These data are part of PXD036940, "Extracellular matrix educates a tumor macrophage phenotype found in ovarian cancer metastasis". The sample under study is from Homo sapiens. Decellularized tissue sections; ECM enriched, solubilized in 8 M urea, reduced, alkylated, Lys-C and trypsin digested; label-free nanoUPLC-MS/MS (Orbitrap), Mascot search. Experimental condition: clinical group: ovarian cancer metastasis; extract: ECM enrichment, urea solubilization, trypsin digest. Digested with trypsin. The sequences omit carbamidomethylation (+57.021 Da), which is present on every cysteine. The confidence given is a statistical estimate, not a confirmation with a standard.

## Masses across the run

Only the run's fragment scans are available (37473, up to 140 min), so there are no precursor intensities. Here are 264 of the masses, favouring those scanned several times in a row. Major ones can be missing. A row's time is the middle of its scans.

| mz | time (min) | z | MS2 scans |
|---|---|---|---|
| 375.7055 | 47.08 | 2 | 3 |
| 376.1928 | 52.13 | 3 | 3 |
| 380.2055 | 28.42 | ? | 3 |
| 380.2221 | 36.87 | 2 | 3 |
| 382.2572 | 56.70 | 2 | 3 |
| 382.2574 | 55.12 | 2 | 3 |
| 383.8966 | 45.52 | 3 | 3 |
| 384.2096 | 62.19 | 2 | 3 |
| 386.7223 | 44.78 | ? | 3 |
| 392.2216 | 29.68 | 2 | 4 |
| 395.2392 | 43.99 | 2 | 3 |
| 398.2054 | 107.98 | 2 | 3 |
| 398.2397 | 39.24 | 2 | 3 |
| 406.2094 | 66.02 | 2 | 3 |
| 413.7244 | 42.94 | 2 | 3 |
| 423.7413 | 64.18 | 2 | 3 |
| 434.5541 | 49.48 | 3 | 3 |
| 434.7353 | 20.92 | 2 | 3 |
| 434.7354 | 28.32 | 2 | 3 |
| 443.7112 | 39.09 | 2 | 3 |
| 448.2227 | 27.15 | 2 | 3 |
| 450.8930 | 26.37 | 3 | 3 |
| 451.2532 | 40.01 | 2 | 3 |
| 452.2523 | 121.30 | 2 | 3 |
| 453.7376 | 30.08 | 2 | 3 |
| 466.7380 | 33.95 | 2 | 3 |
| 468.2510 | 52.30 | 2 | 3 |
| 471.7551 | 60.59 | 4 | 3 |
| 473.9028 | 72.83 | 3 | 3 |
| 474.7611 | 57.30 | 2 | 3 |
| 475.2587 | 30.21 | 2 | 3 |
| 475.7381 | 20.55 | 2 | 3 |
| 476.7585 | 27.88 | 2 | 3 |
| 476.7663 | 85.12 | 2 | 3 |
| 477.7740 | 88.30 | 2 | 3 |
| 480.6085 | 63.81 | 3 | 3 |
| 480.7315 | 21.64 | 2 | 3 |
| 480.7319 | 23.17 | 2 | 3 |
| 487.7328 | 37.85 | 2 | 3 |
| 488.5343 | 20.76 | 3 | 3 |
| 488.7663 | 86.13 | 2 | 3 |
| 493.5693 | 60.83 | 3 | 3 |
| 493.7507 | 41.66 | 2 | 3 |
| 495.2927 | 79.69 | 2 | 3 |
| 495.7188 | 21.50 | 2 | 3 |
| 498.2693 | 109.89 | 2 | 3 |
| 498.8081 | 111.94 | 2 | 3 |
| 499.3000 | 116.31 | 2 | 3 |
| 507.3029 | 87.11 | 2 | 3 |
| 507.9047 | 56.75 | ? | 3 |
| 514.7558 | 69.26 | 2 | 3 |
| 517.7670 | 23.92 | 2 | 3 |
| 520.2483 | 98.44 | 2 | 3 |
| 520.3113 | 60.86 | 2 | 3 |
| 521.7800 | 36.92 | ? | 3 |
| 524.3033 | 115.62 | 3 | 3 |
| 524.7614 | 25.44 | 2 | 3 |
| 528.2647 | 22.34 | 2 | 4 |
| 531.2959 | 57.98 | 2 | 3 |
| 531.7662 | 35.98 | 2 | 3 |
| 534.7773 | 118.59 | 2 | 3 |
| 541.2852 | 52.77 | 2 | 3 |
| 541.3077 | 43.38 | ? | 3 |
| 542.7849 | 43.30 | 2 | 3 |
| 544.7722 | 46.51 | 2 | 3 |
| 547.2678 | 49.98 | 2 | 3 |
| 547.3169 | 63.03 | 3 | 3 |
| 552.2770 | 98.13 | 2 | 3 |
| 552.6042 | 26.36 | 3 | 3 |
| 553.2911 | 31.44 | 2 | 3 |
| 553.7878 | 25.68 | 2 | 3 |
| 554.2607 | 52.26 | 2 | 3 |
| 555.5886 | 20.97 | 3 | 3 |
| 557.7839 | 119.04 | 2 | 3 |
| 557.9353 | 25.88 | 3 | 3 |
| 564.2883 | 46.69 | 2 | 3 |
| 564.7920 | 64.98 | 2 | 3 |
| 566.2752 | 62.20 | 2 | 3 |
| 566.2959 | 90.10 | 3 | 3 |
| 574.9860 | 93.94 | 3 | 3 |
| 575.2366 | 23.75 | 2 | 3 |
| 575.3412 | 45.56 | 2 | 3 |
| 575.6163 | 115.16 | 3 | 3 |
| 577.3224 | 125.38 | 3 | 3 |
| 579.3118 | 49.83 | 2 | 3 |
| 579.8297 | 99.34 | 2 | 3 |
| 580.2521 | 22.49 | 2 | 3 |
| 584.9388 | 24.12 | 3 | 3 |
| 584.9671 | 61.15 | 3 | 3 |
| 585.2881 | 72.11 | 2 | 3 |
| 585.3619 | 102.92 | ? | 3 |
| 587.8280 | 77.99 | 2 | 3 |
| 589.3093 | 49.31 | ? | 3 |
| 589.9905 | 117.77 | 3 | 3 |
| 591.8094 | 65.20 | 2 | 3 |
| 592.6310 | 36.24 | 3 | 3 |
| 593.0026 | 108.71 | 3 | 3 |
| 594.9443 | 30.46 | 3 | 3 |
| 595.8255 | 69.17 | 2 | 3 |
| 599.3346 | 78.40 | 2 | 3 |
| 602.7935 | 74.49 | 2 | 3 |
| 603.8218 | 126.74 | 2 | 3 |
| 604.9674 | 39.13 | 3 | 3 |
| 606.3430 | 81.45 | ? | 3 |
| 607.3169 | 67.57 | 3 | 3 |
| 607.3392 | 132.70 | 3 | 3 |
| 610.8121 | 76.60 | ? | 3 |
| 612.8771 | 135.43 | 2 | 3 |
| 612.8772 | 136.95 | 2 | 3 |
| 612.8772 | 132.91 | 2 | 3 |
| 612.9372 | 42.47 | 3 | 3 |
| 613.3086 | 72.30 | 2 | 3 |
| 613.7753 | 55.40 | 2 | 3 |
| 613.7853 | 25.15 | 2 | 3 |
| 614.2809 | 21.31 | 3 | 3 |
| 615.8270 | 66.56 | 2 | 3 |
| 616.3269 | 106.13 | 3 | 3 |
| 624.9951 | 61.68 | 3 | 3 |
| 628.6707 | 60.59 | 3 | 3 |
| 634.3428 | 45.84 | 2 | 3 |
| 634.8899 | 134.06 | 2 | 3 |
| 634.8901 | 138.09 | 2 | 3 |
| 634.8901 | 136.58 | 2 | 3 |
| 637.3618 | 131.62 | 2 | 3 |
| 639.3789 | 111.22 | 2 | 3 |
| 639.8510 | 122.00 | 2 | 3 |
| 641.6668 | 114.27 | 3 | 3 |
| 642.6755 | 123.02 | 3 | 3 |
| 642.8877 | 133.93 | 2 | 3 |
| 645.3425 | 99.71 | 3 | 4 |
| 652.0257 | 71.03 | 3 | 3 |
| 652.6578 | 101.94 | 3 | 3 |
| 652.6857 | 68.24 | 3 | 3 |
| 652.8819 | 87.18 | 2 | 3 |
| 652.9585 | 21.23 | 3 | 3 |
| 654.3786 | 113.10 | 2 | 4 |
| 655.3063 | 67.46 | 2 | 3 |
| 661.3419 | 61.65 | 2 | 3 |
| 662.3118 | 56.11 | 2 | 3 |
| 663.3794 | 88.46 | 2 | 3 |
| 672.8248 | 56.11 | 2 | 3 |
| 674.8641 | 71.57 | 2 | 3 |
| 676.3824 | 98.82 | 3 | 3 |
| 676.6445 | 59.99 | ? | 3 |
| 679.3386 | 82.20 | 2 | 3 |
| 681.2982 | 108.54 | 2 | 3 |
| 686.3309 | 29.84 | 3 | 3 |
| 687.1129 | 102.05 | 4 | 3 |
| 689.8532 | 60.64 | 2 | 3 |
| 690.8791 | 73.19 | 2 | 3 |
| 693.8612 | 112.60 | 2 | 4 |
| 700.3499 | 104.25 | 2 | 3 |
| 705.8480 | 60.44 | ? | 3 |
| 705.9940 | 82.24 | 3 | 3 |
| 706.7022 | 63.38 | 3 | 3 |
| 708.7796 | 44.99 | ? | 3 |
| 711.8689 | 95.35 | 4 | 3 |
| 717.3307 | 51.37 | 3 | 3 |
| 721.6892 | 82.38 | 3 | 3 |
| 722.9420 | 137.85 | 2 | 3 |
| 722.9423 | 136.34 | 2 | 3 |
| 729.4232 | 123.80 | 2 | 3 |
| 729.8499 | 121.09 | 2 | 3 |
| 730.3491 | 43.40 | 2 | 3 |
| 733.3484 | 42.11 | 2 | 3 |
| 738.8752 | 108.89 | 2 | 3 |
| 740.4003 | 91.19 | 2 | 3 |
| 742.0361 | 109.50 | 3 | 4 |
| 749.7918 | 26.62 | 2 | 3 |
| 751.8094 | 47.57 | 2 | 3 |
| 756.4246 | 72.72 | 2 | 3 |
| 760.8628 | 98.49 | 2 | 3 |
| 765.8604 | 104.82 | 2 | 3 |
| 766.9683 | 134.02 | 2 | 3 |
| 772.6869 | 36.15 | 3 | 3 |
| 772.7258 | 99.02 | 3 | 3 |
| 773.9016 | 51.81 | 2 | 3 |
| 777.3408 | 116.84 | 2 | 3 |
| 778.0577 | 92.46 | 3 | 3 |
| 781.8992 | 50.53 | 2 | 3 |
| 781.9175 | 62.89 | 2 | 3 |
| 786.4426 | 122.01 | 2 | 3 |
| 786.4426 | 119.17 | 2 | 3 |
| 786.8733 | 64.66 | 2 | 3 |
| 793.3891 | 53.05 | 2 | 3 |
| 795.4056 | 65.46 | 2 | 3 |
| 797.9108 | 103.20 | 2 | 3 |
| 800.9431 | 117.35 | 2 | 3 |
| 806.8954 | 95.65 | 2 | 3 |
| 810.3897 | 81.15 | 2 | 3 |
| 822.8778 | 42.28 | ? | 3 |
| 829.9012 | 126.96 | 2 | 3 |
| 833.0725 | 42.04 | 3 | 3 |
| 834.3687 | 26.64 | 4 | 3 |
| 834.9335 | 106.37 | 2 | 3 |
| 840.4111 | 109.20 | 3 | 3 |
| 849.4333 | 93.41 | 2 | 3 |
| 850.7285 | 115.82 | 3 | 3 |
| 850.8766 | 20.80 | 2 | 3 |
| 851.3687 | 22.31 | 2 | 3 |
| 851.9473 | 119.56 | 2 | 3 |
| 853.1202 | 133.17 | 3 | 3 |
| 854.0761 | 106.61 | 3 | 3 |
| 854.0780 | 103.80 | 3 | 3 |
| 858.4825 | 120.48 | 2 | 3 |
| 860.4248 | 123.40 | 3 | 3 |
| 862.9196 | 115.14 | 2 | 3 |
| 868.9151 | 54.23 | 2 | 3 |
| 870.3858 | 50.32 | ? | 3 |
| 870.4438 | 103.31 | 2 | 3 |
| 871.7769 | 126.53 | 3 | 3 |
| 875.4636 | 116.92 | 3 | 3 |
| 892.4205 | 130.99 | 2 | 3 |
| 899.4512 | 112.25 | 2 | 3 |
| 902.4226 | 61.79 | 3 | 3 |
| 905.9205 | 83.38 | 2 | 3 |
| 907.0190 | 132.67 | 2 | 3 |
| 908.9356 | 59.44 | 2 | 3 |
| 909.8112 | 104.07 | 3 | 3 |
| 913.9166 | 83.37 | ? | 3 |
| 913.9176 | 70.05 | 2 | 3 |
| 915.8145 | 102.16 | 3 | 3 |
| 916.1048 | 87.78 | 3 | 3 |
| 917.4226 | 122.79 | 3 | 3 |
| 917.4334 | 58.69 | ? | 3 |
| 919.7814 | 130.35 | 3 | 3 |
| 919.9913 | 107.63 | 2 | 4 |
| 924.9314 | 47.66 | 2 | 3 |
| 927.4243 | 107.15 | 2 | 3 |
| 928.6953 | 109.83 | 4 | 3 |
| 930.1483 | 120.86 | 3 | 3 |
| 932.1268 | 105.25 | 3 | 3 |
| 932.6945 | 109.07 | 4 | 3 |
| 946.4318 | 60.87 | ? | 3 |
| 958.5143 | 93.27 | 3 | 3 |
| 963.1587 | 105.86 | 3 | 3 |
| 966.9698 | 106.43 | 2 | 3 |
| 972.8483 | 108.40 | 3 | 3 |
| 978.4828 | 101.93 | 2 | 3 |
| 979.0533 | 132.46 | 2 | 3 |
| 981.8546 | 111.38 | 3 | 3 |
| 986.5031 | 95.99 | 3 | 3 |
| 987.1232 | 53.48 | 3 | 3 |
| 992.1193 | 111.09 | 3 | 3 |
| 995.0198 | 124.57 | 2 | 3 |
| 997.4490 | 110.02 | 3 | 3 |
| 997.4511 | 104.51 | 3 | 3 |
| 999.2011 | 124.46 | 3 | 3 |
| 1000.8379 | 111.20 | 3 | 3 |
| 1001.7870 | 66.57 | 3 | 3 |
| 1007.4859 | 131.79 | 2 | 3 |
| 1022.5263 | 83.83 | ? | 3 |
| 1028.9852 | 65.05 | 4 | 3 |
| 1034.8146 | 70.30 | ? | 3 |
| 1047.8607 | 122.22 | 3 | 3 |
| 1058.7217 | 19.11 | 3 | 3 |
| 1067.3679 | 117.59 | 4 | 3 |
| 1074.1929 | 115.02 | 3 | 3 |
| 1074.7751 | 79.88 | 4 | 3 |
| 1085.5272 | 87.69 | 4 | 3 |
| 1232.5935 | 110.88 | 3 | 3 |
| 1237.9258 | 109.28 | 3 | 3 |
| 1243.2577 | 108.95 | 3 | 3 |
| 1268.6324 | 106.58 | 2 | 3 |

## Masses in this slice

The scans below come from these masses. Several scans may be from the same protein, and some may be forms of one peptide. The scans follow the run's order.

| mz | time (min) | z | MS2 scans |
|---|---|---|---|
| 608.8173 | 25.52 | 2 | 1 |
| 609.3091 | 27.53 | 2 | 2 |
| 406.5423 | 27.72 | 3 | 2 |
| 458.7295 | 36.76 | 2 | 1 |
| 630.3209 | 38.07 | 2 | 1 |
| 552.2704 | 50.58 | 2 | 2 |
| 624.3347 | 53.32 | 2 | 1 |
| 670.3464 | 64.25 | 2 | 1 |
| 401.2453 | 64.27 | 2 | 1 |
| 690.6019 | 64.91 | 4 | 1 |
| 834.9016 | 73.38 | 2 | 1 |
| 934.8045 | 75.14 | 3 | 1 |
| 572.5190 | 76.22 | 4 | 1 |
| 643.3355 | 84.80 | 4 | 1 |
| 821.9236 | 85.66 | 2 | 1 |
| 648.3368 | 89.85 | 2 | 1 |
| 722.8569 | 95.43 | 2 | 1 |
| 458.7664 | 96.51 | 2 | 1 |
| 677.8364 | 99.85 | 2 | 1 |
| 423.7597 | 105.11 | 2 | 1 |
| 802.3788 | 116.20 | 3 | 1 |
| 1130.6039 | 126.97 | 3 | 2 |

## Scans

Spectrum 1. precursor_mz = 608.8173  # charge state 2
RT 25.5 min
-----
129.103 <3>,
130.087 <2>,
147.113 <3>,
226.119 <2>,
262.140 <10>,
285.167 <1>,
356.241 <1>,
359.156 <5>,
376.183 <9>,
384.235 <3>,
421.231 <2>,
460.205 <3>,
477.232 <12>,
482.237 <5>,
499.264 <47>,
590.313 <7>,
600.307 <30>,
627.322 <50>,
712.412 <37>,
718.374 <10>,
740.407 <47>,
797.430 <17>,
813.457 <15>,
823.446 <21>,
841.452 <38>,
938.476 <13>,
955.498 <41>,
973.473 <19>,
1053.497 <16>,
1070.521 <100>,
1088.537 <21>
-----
Interpretation: RQVDQLTNDK - very strong
From: Vimentin (VIM, P08670)
Ions assigned: y1+ 147.113; y2+ 262.140; y3+ 376.183; y4+ 477.232; y5+ 590.313; y6+ 718.374; b2+ 285.167; b3+ 384.235; b4+ 499.264; b5+ 627.322; b6+ 740.407; b7+ 841.452; b7++ 421.231; b8+ 955.498; b9+ 1070.521; y1-H2O+ 129.103; y1-NH3+ 130.087; y3-NH3+ 359.156; y4-NH3+ 460.205; b4-NH3+ 482.237; b7-H2O+ 823.446; b8-NH3+ 938.476; b9-NH3+ 1053.497; a3+ 356.241; a6+ 712.412; a7+ 813.457; parent-NH3++ 600.307

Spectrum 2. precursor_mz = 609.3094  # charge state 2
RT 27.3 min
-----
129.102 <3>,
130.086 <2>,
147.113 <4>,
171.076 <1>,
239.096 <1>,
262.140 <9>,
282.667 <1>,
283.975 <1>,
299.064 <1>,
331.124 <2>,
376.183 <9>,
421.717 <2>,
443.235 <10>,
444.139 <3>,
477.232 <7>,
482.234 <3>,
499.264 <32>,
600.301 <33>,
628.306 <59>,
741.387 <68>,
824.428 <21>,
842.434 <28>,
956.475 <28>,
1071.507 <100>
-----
Compared with scan 1, this peptide measures about 0.98 Da heavier. Shared peaks include that scan's b4+, y1+, y2+, y3+ and y4+. Shifted by that mass, divided by the ion's charge: scan 1's b5+ to 628.306, b6+ to 741.387, b7+ to 842.434, b7++ to 421.717, b8+ to 956.475.
Interpretation: RQVDQ[+0.9840]LTNDK - very strong
From: Vimentin (VIM, P08670)
Ions assigned: y1+ 147.113; y2+ 262.140; y3+ 376.183; y4+ 477.232; b4+ 499.264; b5+ 628.306; b6+ 741.387; b7+ 842.434; b7++ 421.717; b8+ 956.475; b9+ 1071.507; y1-H2O+ 129.102; y1-NH3+ 130.086; b4-NH3+ 482.234; b7-H2O+ 824.428; parent-H2O++ 600.301; internal-TND 331.124

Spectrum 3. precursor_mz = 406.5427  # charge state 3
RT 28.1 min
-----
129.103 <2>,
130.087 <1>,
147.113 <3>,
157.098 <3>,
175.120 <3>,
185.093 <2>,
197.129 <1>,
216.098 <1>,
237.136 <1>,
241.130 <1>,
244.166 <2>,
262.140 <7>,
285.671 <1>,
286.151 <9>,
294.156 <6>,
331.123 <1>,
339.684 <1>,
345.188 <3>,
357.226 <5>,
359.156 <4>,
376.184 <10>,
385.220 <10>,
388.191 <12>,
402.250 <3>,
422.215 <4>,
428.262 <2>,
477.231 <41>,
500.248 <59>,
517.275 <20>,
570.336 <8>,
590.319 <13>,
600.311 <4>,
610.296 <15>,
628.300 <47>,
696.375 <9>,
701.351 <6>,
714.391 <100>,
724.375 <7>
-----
The same neutral mass as scan 2, at another charge. A modification may sit on another residue here, which would move the fragments between the two sites. Shared peaks include scan 2's y1+, y2+, y3+ and y4+.
Interpretation: RQ[+0.9840]VDQLTNDK - very strong
From: Vimentin (VIM, P08670)
Ions assigned: y1+ 147.113; y2+ 262.140; y3+ 376.184; y4+ 477.231; y5+ 590.319; b2+ 286.151; b3+ 385.220; b4+ 500.248; y1-H2O+ 129.103; y1-NH3+ 130.087; y3-NH3+ 359.156; y6-NH3+ 701.351; b5-H2O+ 610.296; a3+ 357.226; internal-TN 216.098

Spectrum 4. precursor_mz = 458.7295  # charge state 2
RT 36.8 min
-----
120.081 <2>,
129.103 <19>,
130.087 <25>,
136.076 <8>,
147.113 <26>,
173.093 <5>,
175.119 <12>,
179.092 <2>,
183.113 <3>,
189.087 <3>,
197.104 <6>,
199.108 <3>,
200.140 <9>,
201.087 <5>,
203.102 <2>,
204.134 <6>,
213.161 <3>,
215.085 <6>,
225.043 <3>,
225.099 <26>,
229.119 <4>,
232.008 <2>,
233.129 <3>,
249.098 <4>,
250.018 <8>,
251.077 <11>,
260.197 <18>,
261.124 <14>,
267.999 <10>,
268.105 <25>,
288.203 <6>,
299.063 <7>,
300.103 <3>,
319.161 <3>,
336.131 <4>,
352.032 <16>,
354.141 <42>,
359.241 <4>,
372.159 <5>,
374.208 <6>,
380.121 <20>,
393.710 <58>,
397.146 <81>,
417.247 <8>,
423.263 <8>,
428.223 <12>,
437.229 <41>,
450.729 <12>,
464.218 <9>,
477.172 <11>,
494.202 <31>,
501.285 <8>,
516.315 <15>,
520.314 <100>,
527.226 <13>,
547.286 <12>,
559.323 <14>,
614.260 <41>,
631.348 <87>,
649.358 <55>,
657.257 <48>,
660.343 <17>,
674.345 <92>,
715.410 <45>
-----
Interpretation: [+43.0058]-SHEPYLK - strong
From: Hormone-sensitive lipase (LIPE, Q05469)
Ions assigned: y1+ 147.113; y2+ 260.197; y3+ 423.263; y4+ 520.314; y5+ 649.358; y6++ 393.710; b2+ 268.105; b3+ 397.146; b4+ 494.202; b5+ 657.257; y1-H2O+ 129.103; y1-NH3+ 130.087; y5-H2O+ 631.348; internal-PY-CO 233.129; internal-PY 261.124; internal-PYL 374.208; internal-HEPY 527.226; Y immonium 136.076

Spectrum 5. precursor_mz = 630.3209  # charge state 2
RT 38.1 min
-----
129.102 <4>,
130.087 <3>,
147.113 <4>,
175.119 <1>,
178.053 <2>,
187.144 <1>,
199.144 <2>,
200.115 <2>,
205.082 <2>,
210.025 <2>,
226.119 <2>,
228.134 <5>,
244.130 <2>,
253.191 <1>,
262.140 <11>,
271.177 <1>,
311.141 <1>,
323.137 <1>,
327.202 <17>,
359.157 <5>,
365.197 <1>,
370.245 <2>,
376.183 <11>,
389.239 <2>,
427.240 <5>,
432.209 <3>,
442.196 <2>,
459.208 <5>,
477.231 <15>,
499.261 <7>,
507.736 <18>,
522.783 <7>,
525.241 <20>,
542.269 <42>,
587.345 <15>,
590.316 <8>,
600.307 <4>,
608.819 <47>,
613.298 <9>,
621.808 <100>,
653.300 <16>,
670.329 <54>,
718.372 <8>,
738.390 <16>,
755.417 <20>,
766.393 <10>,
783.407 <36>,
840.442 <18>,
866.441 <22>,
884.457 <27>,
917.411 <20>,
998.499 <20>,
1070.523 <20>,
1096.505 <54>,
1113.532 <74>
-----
Compared with scan 1, the neutral mass is about 43.01 Da heavier. Recurring here: scan 1's y1+, y2+, y3+, y4+, y5+ and y6+. Moved by the same mass: scan 1's b3+ to 427.240, b4+ to 542.269, b5+ to 670.329, b6+ to 783.407, b7+ to 884.457.
Interpretation: [+43.0058]-RQVDQLTNDK - strong
From: Vimentin (VIM, P08670)
Ions assigned: y1+ 147.113; y2+ 262.140; y3+ 376.183; y4+ 477.231; y5+ 590.316; y6+ 718.372; b1+ 200.115; b3+ 427.240; b4+ 542.269; b5+ 670.329; b6+ 783.407; b7+ 884.457; b8+ 998.499; b9+ 1113.532; y1-H2O+ 129.102; y1-NH3+ 130.087; y2-H2O+ 244.130; y3-NH3+ 359.157; b4-NH3+ 525.241; b5-NH3+ 653.300; b6-NH3+ 766.393; b7-H2O+ 866.441; b9-NH3+ 1096.505; a6+ 755.417; parent-NH3++ 621.808; internal-QV 228.134

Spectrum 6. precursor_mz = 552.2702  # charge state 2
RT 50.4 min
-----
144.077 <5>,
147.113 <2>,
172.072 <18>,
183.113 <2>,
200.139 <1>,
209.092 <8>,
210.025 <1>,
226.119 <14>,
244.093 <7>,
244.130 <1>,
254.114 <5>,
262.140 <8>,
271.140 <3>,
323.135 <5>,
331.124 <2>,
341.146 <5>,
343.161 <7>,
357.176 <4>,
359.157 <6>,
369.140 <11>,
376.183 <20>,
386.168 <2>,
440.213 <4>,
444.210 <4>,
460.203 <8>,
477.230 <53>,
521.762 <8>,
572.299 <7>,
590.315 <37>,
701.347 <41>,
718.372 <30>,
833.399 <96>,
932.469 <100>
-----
Against scan 5, the neutral mass is about 156.10 Da lighter. Recurring here: that scan's y1+, y2+, y3+, y4+, y5+ and y6+. Moved by the same mass: that scan's b3+ to 271.140 (b2+ here), b4+ to 386.168 (b3+ here).
Interpretation: [+43.0058]-QVDQLTNDK - strong
From: Vimentin (VIM, P08670)
Ions assigned: y1+ 147.113; y2+ 262.140; y3+ 376.183; y4+ 477.230; y5+ 590.315; y6+ 718.372; y7+ 833.399; y8+ 932.469; b1+ 172.072; b2+ 271.140; b3+ 386.168; y2-H2O+ 244.130; y3-NH3+ 359.157; y4-NH3+ 460.203; y5-H2O+ 572.299; y6-NH3+ 701.347; b2-NH3+ 254.114; b3-NH3+ 369.140; a1+ 144.077; internal-DQ 244.093; internal-TND 331.124; internal-VDQ 343.161; internal-DQL 357.176; internal-LTND 444.210

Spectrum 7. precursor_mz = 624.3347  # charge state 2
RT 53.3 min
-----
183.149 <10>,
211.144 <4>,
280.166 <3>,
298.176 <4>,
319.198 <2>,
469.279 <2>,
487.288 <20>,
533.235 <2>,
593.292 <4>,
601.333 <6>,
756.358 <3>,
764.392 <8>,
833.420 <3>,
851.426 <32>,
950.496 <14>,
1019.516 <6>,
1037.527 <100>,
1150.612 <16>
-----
Interpretation: PISVSYNPATAK - very strong
From: Carbonic anhydrase 1 (CA1, P00915)
Ions assigned: y3+ 319.198; y5+ 487.288; y6+ 601.333; y7+ 764.392; y8+ 851.426; y9+ 950.496; y10+ 1037.527; y11+ 1150.612; b2+ 211.144; b3+ 298.176; y5-H2O+ 469.279; y8-H2O+ 833.420; y10-H2O+ 1019.516; b3-H2O+ 280.166; a2+ 183.149

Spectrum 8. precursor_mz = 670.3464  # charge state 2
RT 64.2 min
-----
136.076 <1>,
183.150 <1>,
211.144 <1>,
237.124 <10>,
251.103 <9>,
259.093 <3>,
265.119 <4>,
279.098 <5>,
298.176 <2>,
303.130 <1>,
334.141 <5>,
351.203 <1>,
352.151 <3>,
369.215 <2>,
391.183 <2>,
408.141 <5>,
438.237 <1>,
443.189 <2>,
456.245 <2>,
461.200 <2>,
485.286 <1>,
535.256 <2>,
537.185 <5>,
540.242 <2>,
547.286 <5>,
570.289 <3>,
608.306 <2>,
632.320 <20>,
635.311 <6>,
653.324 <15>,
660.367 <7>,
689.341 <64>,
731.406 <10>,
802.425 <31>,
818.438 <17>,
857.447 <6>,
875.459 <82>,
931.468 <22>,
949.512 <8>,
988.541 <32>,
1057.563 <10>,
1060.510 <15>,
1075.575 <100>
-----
Interpretation: TYSLGSALRPSTS - very strong
From: Vimentin (VIM, P08670)
Ions assigned: y4+ 391.183; y5+ 547.286; y6+ 660.367; y7+ 731.406; y8+ 818.438; y9+ 875.459; y9++ 438.237; y10+ 988.541; y11+ 1075.575; b2+ 265.119; b3+ 352.151; b9+ 949.512; y9-H2O+ 857.447; y11-H2O+ 1057.563; b3-H2O+ 334.141; a2+ 237.124; internal-YS 251.103; Y immonium 136.076

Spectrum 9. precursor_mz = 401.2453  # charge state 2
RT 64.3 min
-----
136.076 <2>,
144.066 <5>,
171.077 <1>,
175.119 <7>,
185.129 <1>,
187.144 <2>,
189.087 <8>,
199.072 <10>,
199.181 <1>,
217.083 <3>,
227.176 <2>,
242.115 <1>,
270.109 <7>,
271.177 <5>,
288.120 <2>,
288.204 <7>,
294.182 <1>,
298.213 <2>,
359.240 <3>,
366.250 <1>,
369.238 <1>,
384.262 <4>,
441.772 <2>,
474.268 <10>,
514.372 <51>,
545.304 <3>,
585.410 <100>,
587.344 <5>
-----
Interpretation: DTALLLR - strong
From: Hormone-sensitive lipase (LIPE, Q05469)
Ions assigned: y1+ 175.119; y2+ 288.204; y4+ 514.372; y5+ 585.410; b2+ 217.083; b3+ 288.120; y2-NH3+ 271.177; y3-NH3+ 384.262; b2-H2O+ 199.072; b3-H2O+ 270.109; a2+ 189.087; internal-AL 185.129; internal-LL-CO 199.181; internal-LL 227.176; internal-ALL 298.213

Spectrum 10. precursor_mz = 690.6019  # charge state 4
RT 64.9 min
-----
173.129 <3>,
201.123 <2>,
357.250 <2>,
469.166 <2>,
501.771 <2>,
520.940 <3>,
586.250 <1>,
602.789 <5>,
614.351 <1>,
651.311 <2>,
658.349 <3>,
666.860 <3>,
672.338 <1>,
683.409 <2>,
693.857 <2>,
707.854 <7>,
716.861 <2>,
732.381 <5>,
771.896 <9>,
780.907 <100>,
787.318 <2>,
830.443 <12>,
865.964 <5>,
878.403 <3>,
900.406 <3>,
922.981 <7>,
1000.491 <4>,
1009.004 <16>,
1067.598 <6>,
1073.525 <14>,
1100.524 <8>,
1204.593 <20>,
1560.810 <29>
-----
Interpretation: SLLSNVEGDNAVPMQHNNRPTQPLK - very strong
From: Carbonic anhydrase 1 (CA1, P00915)
Ions assigned: y3+ 357.250; y6+ 683.409; y9+ 1067.598; y11++ 666.860; y12++ 732.381; y13+ 1560.810; y13++ 780.907; y13+++ 520.940; y14++ 830.443; y15++ 865.964; y16++ 922.981; y18++ 1009.004; y19++ 1073.525; b2+ 201.123; b6+ 614.351; b11+ 1100.524; y11-NH3++ 658.349; y13-H2O++ 771.896; y18-NH3++ 1000.491; a2+ 173.129

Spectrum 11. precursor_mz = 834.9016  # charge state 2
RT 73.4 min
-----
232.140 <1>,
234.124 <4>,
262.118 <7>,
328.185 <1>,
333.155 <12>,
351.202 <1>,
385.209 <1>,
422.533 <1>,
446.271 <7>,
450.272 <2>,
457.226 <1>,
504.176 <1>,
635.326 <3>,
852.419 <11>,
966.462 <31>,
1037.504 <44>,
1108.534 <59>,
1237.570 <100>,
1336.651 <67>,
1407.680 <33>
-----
Interpretation: NFAVEAANYQDTIGR - very strong
From: Vimentin (VIM, P08670)
Ions assigned: y2+ 232.140; y4+ 446.271; y7+ 852.419; y8+ 966.462; y9+ 1037.504; y10+ 1108.534; y11+ 1237.570; y12+ 1336.651; y13+ 1407.680; b2+ 262.118; b3+ 333.155; a2+ 234.124

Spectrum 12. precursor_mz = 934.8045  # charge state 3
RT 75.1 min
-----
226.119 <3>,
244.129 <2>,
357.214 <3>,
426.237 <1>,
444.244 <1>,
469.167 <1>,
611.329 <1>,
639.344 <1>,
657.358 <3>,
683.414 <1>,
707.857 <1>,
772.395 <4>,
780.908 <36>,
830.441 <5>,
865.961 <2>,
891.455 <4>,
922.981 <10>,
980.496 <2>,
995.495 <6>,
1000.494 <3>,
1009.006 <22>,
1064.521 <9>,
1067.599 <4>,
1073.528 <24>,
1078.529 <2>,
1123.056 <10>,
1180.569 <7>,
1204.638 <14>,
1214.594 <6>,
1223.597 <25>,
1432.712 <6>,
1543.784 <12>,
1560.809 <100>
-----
Relative to scan 10, the neutral mass is about 43.01 Da heavier. Recurring here: scan 10's y9+, y13+, y13++, y14++, y15++, y16++, y18++ and y19++. Moved by the same mass: that scan's b2+ to 244.129, b6+ to 657.358.
Interpretation: [+43.0058]-SLLSNVEGDNAVPMQHNNRPTQPLK - strong
From: Carbonic anhydrase 1 (CA1, P00915)
Ions assigned: y6+ 683.414; y9+ 1067.599; y13+ 1560.809; y13++ 780.908; y14++ 830.441; y15++ 865.961; y16++ 922.981; y17++ 980.496; y18++ 1009.006; y19++ 1073.528; y20++ 1123.056; y24+++ 891.455; b2+ 244.129; b3+ 357.214; b4+ 444.244; b6+ 657.358; y13-NH3+ 1543.784; y13-NH3++ 772.395; y18-NH3++ 1000.494; y19-H2O++ 1064.521; b2-H2O+ 226.119; b4-H2O+ 426.237; b6-H2O+ 639.344

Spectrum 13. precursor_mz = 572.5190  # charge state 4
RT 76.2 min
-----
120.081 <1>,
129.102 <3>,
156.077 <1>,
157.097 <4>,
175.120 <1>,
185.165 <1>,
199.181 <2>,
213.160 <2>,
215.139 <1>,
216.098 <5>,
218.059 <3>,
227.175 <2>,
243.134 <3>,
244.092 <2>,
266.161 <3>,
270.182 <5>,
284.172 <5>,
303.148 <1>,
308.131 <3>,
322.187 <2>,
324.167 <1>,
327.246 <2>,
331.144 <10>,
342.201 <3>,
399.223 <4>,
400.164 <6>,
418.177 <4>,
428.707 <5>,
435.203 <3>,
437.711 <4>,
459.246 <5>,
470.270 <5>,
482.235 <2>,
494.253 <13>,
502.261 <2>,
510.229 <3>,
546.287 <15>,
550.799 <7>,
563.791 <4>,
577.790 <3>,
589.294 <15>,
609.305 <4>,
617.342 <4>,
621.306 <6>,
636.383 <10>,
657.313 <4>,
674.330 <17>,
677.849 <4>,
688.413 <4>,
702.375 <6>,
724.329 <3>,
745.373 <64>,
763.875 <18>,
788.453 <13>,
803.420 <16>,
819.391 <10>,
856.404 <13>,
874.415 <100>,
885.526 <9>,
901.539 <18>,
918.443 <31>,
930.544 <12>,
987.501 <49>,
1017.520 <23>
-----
Interpretation: CGLSQSQGN[+0.9840]LSHVDWFSVHK - strong
From: Cell surface glycoprotein MUC18 (MCAM, P43121)
Ions assigned: y2+ 284.172; y4+ 470.270; y5+ 617.342; y6+ 803.420; y7+ 918.443; y8+ 1017.520; y9++ 577.790; y10++ 621.306; y11++ 677.849; y13++ 763.875; b2+ 218.059; b3+ 331.144; b4+ 418.177; y1-H2O+ 129.102; y2-H2O+ 266.161; y14-NH3++ 819.391; b4-H2O+ 400.164; a3+ 303.148; internal-SHV 324.167; F immonium 120.081

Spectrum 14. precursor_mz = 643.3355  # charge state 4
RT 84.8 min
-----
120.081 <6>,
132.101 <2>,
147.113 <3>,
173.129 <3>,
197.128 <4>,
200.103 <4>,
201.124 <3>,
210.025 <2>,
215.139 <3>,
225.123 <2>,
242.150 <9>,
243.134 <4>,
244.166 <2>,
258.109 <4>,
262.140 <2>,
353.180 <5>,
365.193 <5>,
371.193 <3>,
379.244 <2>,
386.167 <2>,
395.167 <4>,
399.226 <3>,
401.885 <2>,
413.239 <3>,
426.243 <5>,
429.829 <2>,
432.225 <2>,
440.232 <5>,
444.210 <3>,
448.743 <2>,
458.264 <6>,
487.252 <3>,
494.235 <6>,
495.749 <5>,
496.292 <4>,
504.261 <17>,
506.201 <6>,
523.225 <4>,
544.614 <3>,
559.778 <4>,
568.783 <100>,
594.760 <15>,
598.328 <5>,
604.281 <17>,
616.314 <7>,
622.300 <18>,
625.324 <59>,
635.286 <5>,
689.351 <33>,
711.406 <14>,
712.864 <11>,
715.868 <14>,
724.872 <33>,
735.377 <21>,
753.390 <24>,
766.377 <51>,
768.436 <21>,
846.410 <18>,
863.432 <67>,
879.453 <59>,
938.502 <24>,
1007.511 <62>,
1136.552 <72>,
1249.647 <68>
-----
Interpretation: KLHEEEIQELQAQIQEQHVQI - very strong
From: Vimentin (VIM, P08670)
Ions assigned: y1+ 132.101; y4+ 496.292; y6+ 753.390; b3+ 379.244; b6+ 766.377; b7+ 879.453; b7++ 440.232; b8+ 1007.511; b8++ 504.261; b9+ 1136.552; b9++ 568.783; b10+ 1249.647; b10++ 625.324; b11++ 689.351; b12++ 724.872; y2-H2O+ 242.150; y2-NH3+ 243.134; y6-H2O+ 735.377; y7-H2O+ 863.432; y7-H2O++ 432.225; b8-NH3++ 495.749; b9-H2O++ 559.778; b10-H2O++ 616.314; b12-H2O++ 715.868; internal-QA 200.103; internal-QE 258.109; internal-EIQ-H2O 353.180; internal-QHV 365.193; internal-EIQ 371.193; internal-QEQ 386.167; internal-EQH 395.167; internal-EQHV 494.235; internal-QEQH 523.225

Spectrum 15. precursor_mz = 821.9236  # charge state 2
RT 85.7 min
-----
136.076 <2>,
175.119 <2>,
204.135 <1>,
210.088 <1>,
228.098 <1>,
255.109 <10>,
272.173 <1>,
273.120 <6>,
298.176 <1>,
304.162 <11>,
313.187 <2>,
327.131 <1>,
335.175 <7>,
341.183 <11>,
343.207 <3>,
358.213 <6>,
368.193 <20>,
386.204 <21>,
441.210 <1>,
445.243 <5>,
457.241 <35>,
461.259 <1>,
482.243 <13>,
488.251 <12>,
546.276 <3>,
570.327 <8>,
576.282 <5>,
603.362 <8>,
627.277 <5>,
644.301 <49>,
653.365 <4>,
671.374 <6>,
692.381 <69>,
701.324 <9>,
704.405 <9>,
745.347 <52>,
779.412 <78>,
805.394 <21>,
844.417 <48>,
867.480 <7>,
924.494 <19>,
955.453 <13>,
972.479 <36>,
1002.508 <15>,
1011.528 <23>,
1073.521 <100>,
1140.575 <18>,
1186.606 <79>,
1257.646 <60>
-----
Interpretation: [+43.0058]-GATLALTQVTPQDER - moderate
From: Cell surface glycoprotein MUC18 (MCAM, P43121), if the peptide is right
Ions assigned: y1+ 175.119; y2+ 304.162; y5+ 644.301; y6+ 745.347; y7+ 844.417; y8+ 972.479; y9+ 1073.521; y10+ 1186.606; y11+ 1257.646; b3+ 273.120; b4+ 386.204; b5+ 457.241; b6+ 570.327; b7+ 671.374; y5-NH3+ 627.277; y8-NH3+ 955.453; b3-H2O+ 255.109; b4-H2O+ 368.193; b7-H2O+ 653.365; internal-VTP 298.176

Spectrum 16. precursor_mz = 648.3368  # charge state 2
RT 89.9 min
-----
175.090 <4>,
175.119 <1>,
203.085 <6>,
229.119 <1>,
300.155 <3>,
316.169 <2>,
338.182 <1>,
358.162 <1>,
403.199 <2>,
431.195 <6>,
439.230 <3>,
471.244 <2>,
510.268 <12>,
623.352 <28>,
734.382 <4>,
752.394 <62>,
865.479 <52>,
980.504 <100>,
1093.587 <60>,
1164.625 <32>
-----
Interpretation: MALDIEIATYR - very strong
From: Vimentin (VIM, P08670) (or a close relative)
Ions assigned: y1+ 175.119; y2+ 338.182; y3+ 439.230; y4+ 510.268; y5+ 623.352; y6+ 752.394; y7+ 865.479; y8+ 980.504; y9+ 1093.587; y10+ 1164.625; b2+ 203.085; b3+ 316.169; b4+ 431.195; y6-H2O+ 734.382; a2+ 175.090; a4+ 403.199; internal-LD 229.119; internal-ALD 300.155; internal-DIE 358.162; internal-LDIE 471.244

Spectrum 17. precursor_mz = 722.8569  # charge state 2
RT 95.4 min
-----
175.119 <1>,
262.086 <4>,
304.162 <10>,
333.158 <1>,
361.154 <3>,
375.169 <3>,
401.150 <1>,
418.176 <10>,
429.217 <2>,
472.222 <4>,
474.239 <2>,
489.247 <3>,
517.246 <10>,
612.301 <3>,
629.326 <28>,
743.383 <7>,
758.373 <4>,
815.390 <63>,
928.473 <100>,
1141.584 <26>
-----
Interpretation: [+43.0058]-IM[+15.9949]NVIGEPIDER - strong
From: ATP synthase F(1) complex subunit beta, mitochondrial (ATP5F1B, P06576)
Ions assigned: y1+ 175.119; y2+ 304.162; y5+ 629.326; y6+ 758.373; y7+ 815.390; y8+ 928.473; y10+ 1141.584; b3+ 418.176; b4+ 517.246; y5-NH3+ 612.301; b3-NH3+ 401.150; a4+ 489.247; internal-M[+15.9949]N 262.086; internal-M[+15.9949]NV 361.154; internal-M[+15.9949]NVI 474.239

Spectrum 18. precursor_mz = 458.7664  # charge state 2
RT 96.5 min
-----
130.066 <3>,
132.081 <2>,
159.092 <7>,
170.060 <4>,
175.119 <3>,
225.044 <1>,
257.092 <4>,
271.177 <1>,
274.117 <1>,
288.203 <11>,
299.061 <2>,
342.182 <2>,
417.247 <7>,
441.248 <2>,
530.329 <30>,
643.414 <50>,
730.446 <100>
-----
Interpretation: WSLLELR - very strong
From: Band 3 anion transport protein (SLC4A1, P02730)
Ions assigned: y1+ 175.119; y2+ 288.203; y3+ 417.247; y4+ 530.329; y5+ 643.414; y6+ 730.446; b2+ 274.117; y2-NH3+ 271.177; W immonium 159.092

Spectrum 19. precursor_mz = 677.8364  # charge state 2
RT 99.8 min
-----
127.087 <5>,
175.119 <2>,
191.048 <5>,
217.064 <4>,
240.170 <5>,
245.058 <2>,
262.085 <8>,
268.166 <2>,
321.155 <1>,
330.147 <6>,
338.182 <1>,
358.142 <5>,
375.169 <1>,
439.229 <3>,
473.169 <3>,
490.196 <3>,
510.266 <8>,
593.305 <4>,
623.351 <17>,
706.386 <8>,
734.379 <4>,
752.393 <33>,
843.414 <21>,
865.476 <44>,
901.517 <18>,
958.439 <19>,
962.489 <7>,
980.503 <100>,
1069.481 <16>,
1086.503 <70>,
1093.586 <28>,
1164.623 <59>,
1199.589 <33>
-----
Relative to scan 16, the neutral mass is about 59.00 Da heavier. Recurring here: that scan's y3+, y4+, y5+, y6+, y7+, y8+, y9+ and y10+. Moved by the same mass: that scan's b2+ to 262.085, b3+ to 375.169, b4+ to 490.196.
Interpretation: [+43.0058]-M[+15.9949]ALDIEIATYR - strong
From: Vimentin (VIM, P08670) (or a close relative)
Ions assigned: y1+ 175.119; y2+ 338.182; y3+ 439.229; y4+ 510.266; y5+ 623.351; y6+ 752.393; y7+ 865.476; y8+ 980.503; y9+ 1093.586; y10+ 1164.623; b1+ 191.048; b2+ 262.085; b3+ 375.169; b4+ 490.196; y2-NH3+ 321.155; y6-H2O+ 734.379; y8-H2O+ 962.489

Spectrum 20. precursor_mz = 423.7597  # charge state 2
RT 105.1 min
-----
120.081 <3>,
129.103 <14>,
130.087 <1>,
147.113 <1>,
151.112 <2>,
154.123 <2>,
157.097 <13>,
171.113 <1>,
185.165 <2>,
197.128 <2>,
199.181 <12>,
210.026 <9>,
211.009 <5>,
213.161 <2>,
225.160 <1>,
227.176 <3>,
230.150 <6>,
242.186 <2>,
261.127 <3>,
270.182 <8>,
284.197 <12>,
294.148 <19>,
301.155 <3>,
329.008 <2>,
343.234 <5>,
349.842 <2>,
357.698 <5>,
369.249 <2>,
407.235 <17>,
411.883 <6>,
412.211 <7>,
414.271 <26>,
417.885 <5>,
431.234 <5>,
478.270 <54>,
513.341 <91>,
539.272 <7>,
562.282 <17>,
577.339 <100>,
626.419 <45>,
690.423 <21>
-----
Interpretation: [+43.0058]-LIVALM[+15.9949]K - strong
From: Annexin A5 (ANXA5, P08758) (or a close relative)
Ions assigned: y1+ 147.113; y2+ 294.148; y3+ 407.235; y4+ 478.270; y5+ 577.339; y6+ 690.423; b1+ 157.097; b2+ 270.182; b3+ 369.249; y1-NH3+ 130.087; y2-CH4SO+ 230.150; y3-CH4SO+ 343.234; y4-CH4SO+ 414.271; y5-CH4SO+ 513.341; a1+ 129.103; a2+ 242.186; internal-VA 171.113; internal-IV-CO 185.165; internal-IV 213.161; internal-LM[+15.9949] 261.127; internal-IVA 284.197; internal-VALM[+15.9949] 431.234

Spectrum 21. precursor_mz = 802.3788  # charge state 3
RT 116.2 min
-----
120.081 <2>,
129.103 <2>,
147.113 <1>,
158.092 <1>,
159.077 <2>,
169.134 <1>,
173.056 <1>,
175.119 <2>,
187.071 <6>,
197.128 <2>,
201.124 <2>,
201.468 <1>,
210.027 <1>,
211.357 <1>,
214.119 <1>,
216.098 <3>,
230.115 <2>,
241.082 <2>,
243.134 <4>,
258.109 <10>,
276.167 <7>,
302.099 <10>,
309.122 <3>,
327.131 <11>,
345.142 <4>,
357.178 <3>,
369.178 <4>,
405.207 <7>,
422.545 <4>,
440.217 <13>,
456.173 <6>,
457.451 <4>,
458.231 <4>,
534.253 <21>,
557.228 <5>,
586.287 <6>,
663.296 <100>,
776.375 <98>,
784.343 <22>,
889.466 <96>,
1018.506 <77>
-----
Interpretation: DAASLESQLQDTQELLQ[+0.9840]EETR - very strong
From: Myosin-10 (MYH10, P35580)
Ions assigned: y1+ 175.119; y2+ 276.167; y3+ 405.207; y4+ 534.253; y5+ 663.296; y6+ 776.375; y7+ 889.466; y8+ 1018.506; b2+ 187.071; b3+ 258.109; b4+ 345.142; b5+ 458.231; y1-NH3+ 158.092; b4-H2O+ 327.131; b5-H2O+ 440.217; b8-H2O+ 784.343; a2+ 159.077; a3+ 230.115; internal-SL 201.124; internal-SQ 216.098; internal-LE 243.134; internal-LQD 357.178

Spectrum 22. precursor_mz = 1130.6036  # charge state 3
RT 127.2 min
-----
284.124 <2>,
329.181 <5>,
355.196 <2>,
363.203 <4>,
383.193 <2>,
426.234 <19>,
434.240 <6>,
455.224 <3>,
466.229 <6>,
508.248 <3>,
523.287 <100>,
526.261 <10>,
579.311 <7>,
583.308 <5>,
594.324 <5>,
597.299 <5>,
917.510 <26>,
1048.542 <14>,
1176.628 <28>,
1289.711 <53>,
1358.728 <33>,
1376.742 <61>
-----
Interpretation: LPPGVDPAAVTSALSPEGVLSIQAAPASAQAPPPAAA - strong
From: Heat shock protein beta-6 (HSPB6, O14558)
Ions assigned: y4+ 329.181; y5+ 426.234; y6+ 523.287; y7+ 594.324; y12+ 1048.542; b6+ 579.311; b10+ 917.510; b13+ 1176.628; b14+ 1289.711; b15+ 1376.742; b15-H2O+ 1358.728; internal-DPA 284.124; internal-APPP 363.203; internal-VDPA 383.193; internal-PPPAA 434.240; internal-PASAQ 455.224; internal-PPGVD 466.229; internal-PASAQA 526.261; internal-PEGVLS 583.308

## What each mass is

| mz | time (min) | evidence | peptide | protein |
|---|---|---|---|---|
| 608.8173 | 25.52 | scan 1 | RQVDQLTNDK | VIM |
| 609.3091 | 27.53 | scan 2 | RQVDQ[+0.9840]LTNDK | VIM |
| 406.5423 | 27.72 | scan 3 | RQ[+0.9840]VDQLTNDK | VIM |
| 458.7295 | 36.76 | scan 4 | [+43.0058]-SHEPYLK | LIPE |
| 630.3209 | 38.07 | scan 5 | [+43.0058]-RQVDQLTNDK | VIM |
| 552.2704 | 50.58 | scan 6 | [+43.0058]-QVDQLTNDK | VIM |
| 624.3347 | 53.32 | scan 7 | PISVSYNPATAK | CA1 |
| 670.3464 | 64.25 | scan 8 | TYSLGSALRPSTS | VIM |
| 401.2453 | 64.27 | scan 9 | DTALLLR | LIPE |
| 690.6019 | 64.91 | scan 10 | SLLSNVEGDNAVPMQHNNRPTQPLK | CA1 |
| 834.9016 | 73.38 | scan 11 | NFAVEAANYQDTIGR | VIM |
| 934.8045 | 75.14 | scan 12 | [+43.0058]-SLLSNVEGDNAVPMQHNNRPTQPLK | CA1 |
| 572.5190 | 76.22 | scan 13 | CGLSQSQGN[+0.9840]LSHVDWFSVHK | MCAM |
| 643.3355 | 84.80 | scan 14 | KLHEEEIQELQAQIQEQHVQI | VIM |
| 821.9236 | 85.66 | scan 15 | [+43.0058]-GATLALTQVTPQDER (uncertain) | MCAM, if the peptide is right |
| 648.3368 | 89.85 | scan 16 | MALDIEIATYR | VIM (or a close relative) |
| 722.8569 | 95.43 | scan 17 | [+43.0058]-IM[+15.9949]NVIGEPIDER | ATP5F1B |
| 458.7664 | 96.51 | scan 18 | WSLLELR | SLC4A1 |
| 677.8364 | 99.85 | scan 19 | [+43.0058]-M[+15.9949]ALDIEIATYR | VIM (or a close relative) |
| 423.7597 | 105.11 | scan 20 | [+43.0058]-LIVALM[+15.9949]K | ANXA5 (or a close relative) |
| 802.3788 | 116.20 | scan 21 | DAASLESQLQDTQELLQ[+0.9840]EETR | MYH10 |
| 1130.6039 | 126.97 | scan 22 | LPPGVDPAAVTSALSPEGVLSIQAAPASAQAPPPAAA | HSPB6 |

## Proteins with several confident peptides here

- Scans 1, 2, 3, 5, 6, 8, 11, 14, 16 and 19: 6 peptides of Vimentin (VIM, P08670). These scans cover residues 37-49, 159-168, 236-256, 350-364 and 391-401 of its 466 residues. 1 of the peptides could also come from a close relative.
- Scans 4 and 9: 2 peptides of Hormone-sensitive lipase (LIPE, Q05469). These scans cover residues 662-668 and 812-818 of its 1076 residues.
- Scans 7, 10 and 12: 2 peptides of Carbonic anhydrase 1 (CA1, P00915). These scans cover residues 47-58 and 229-253 of its 261 residues.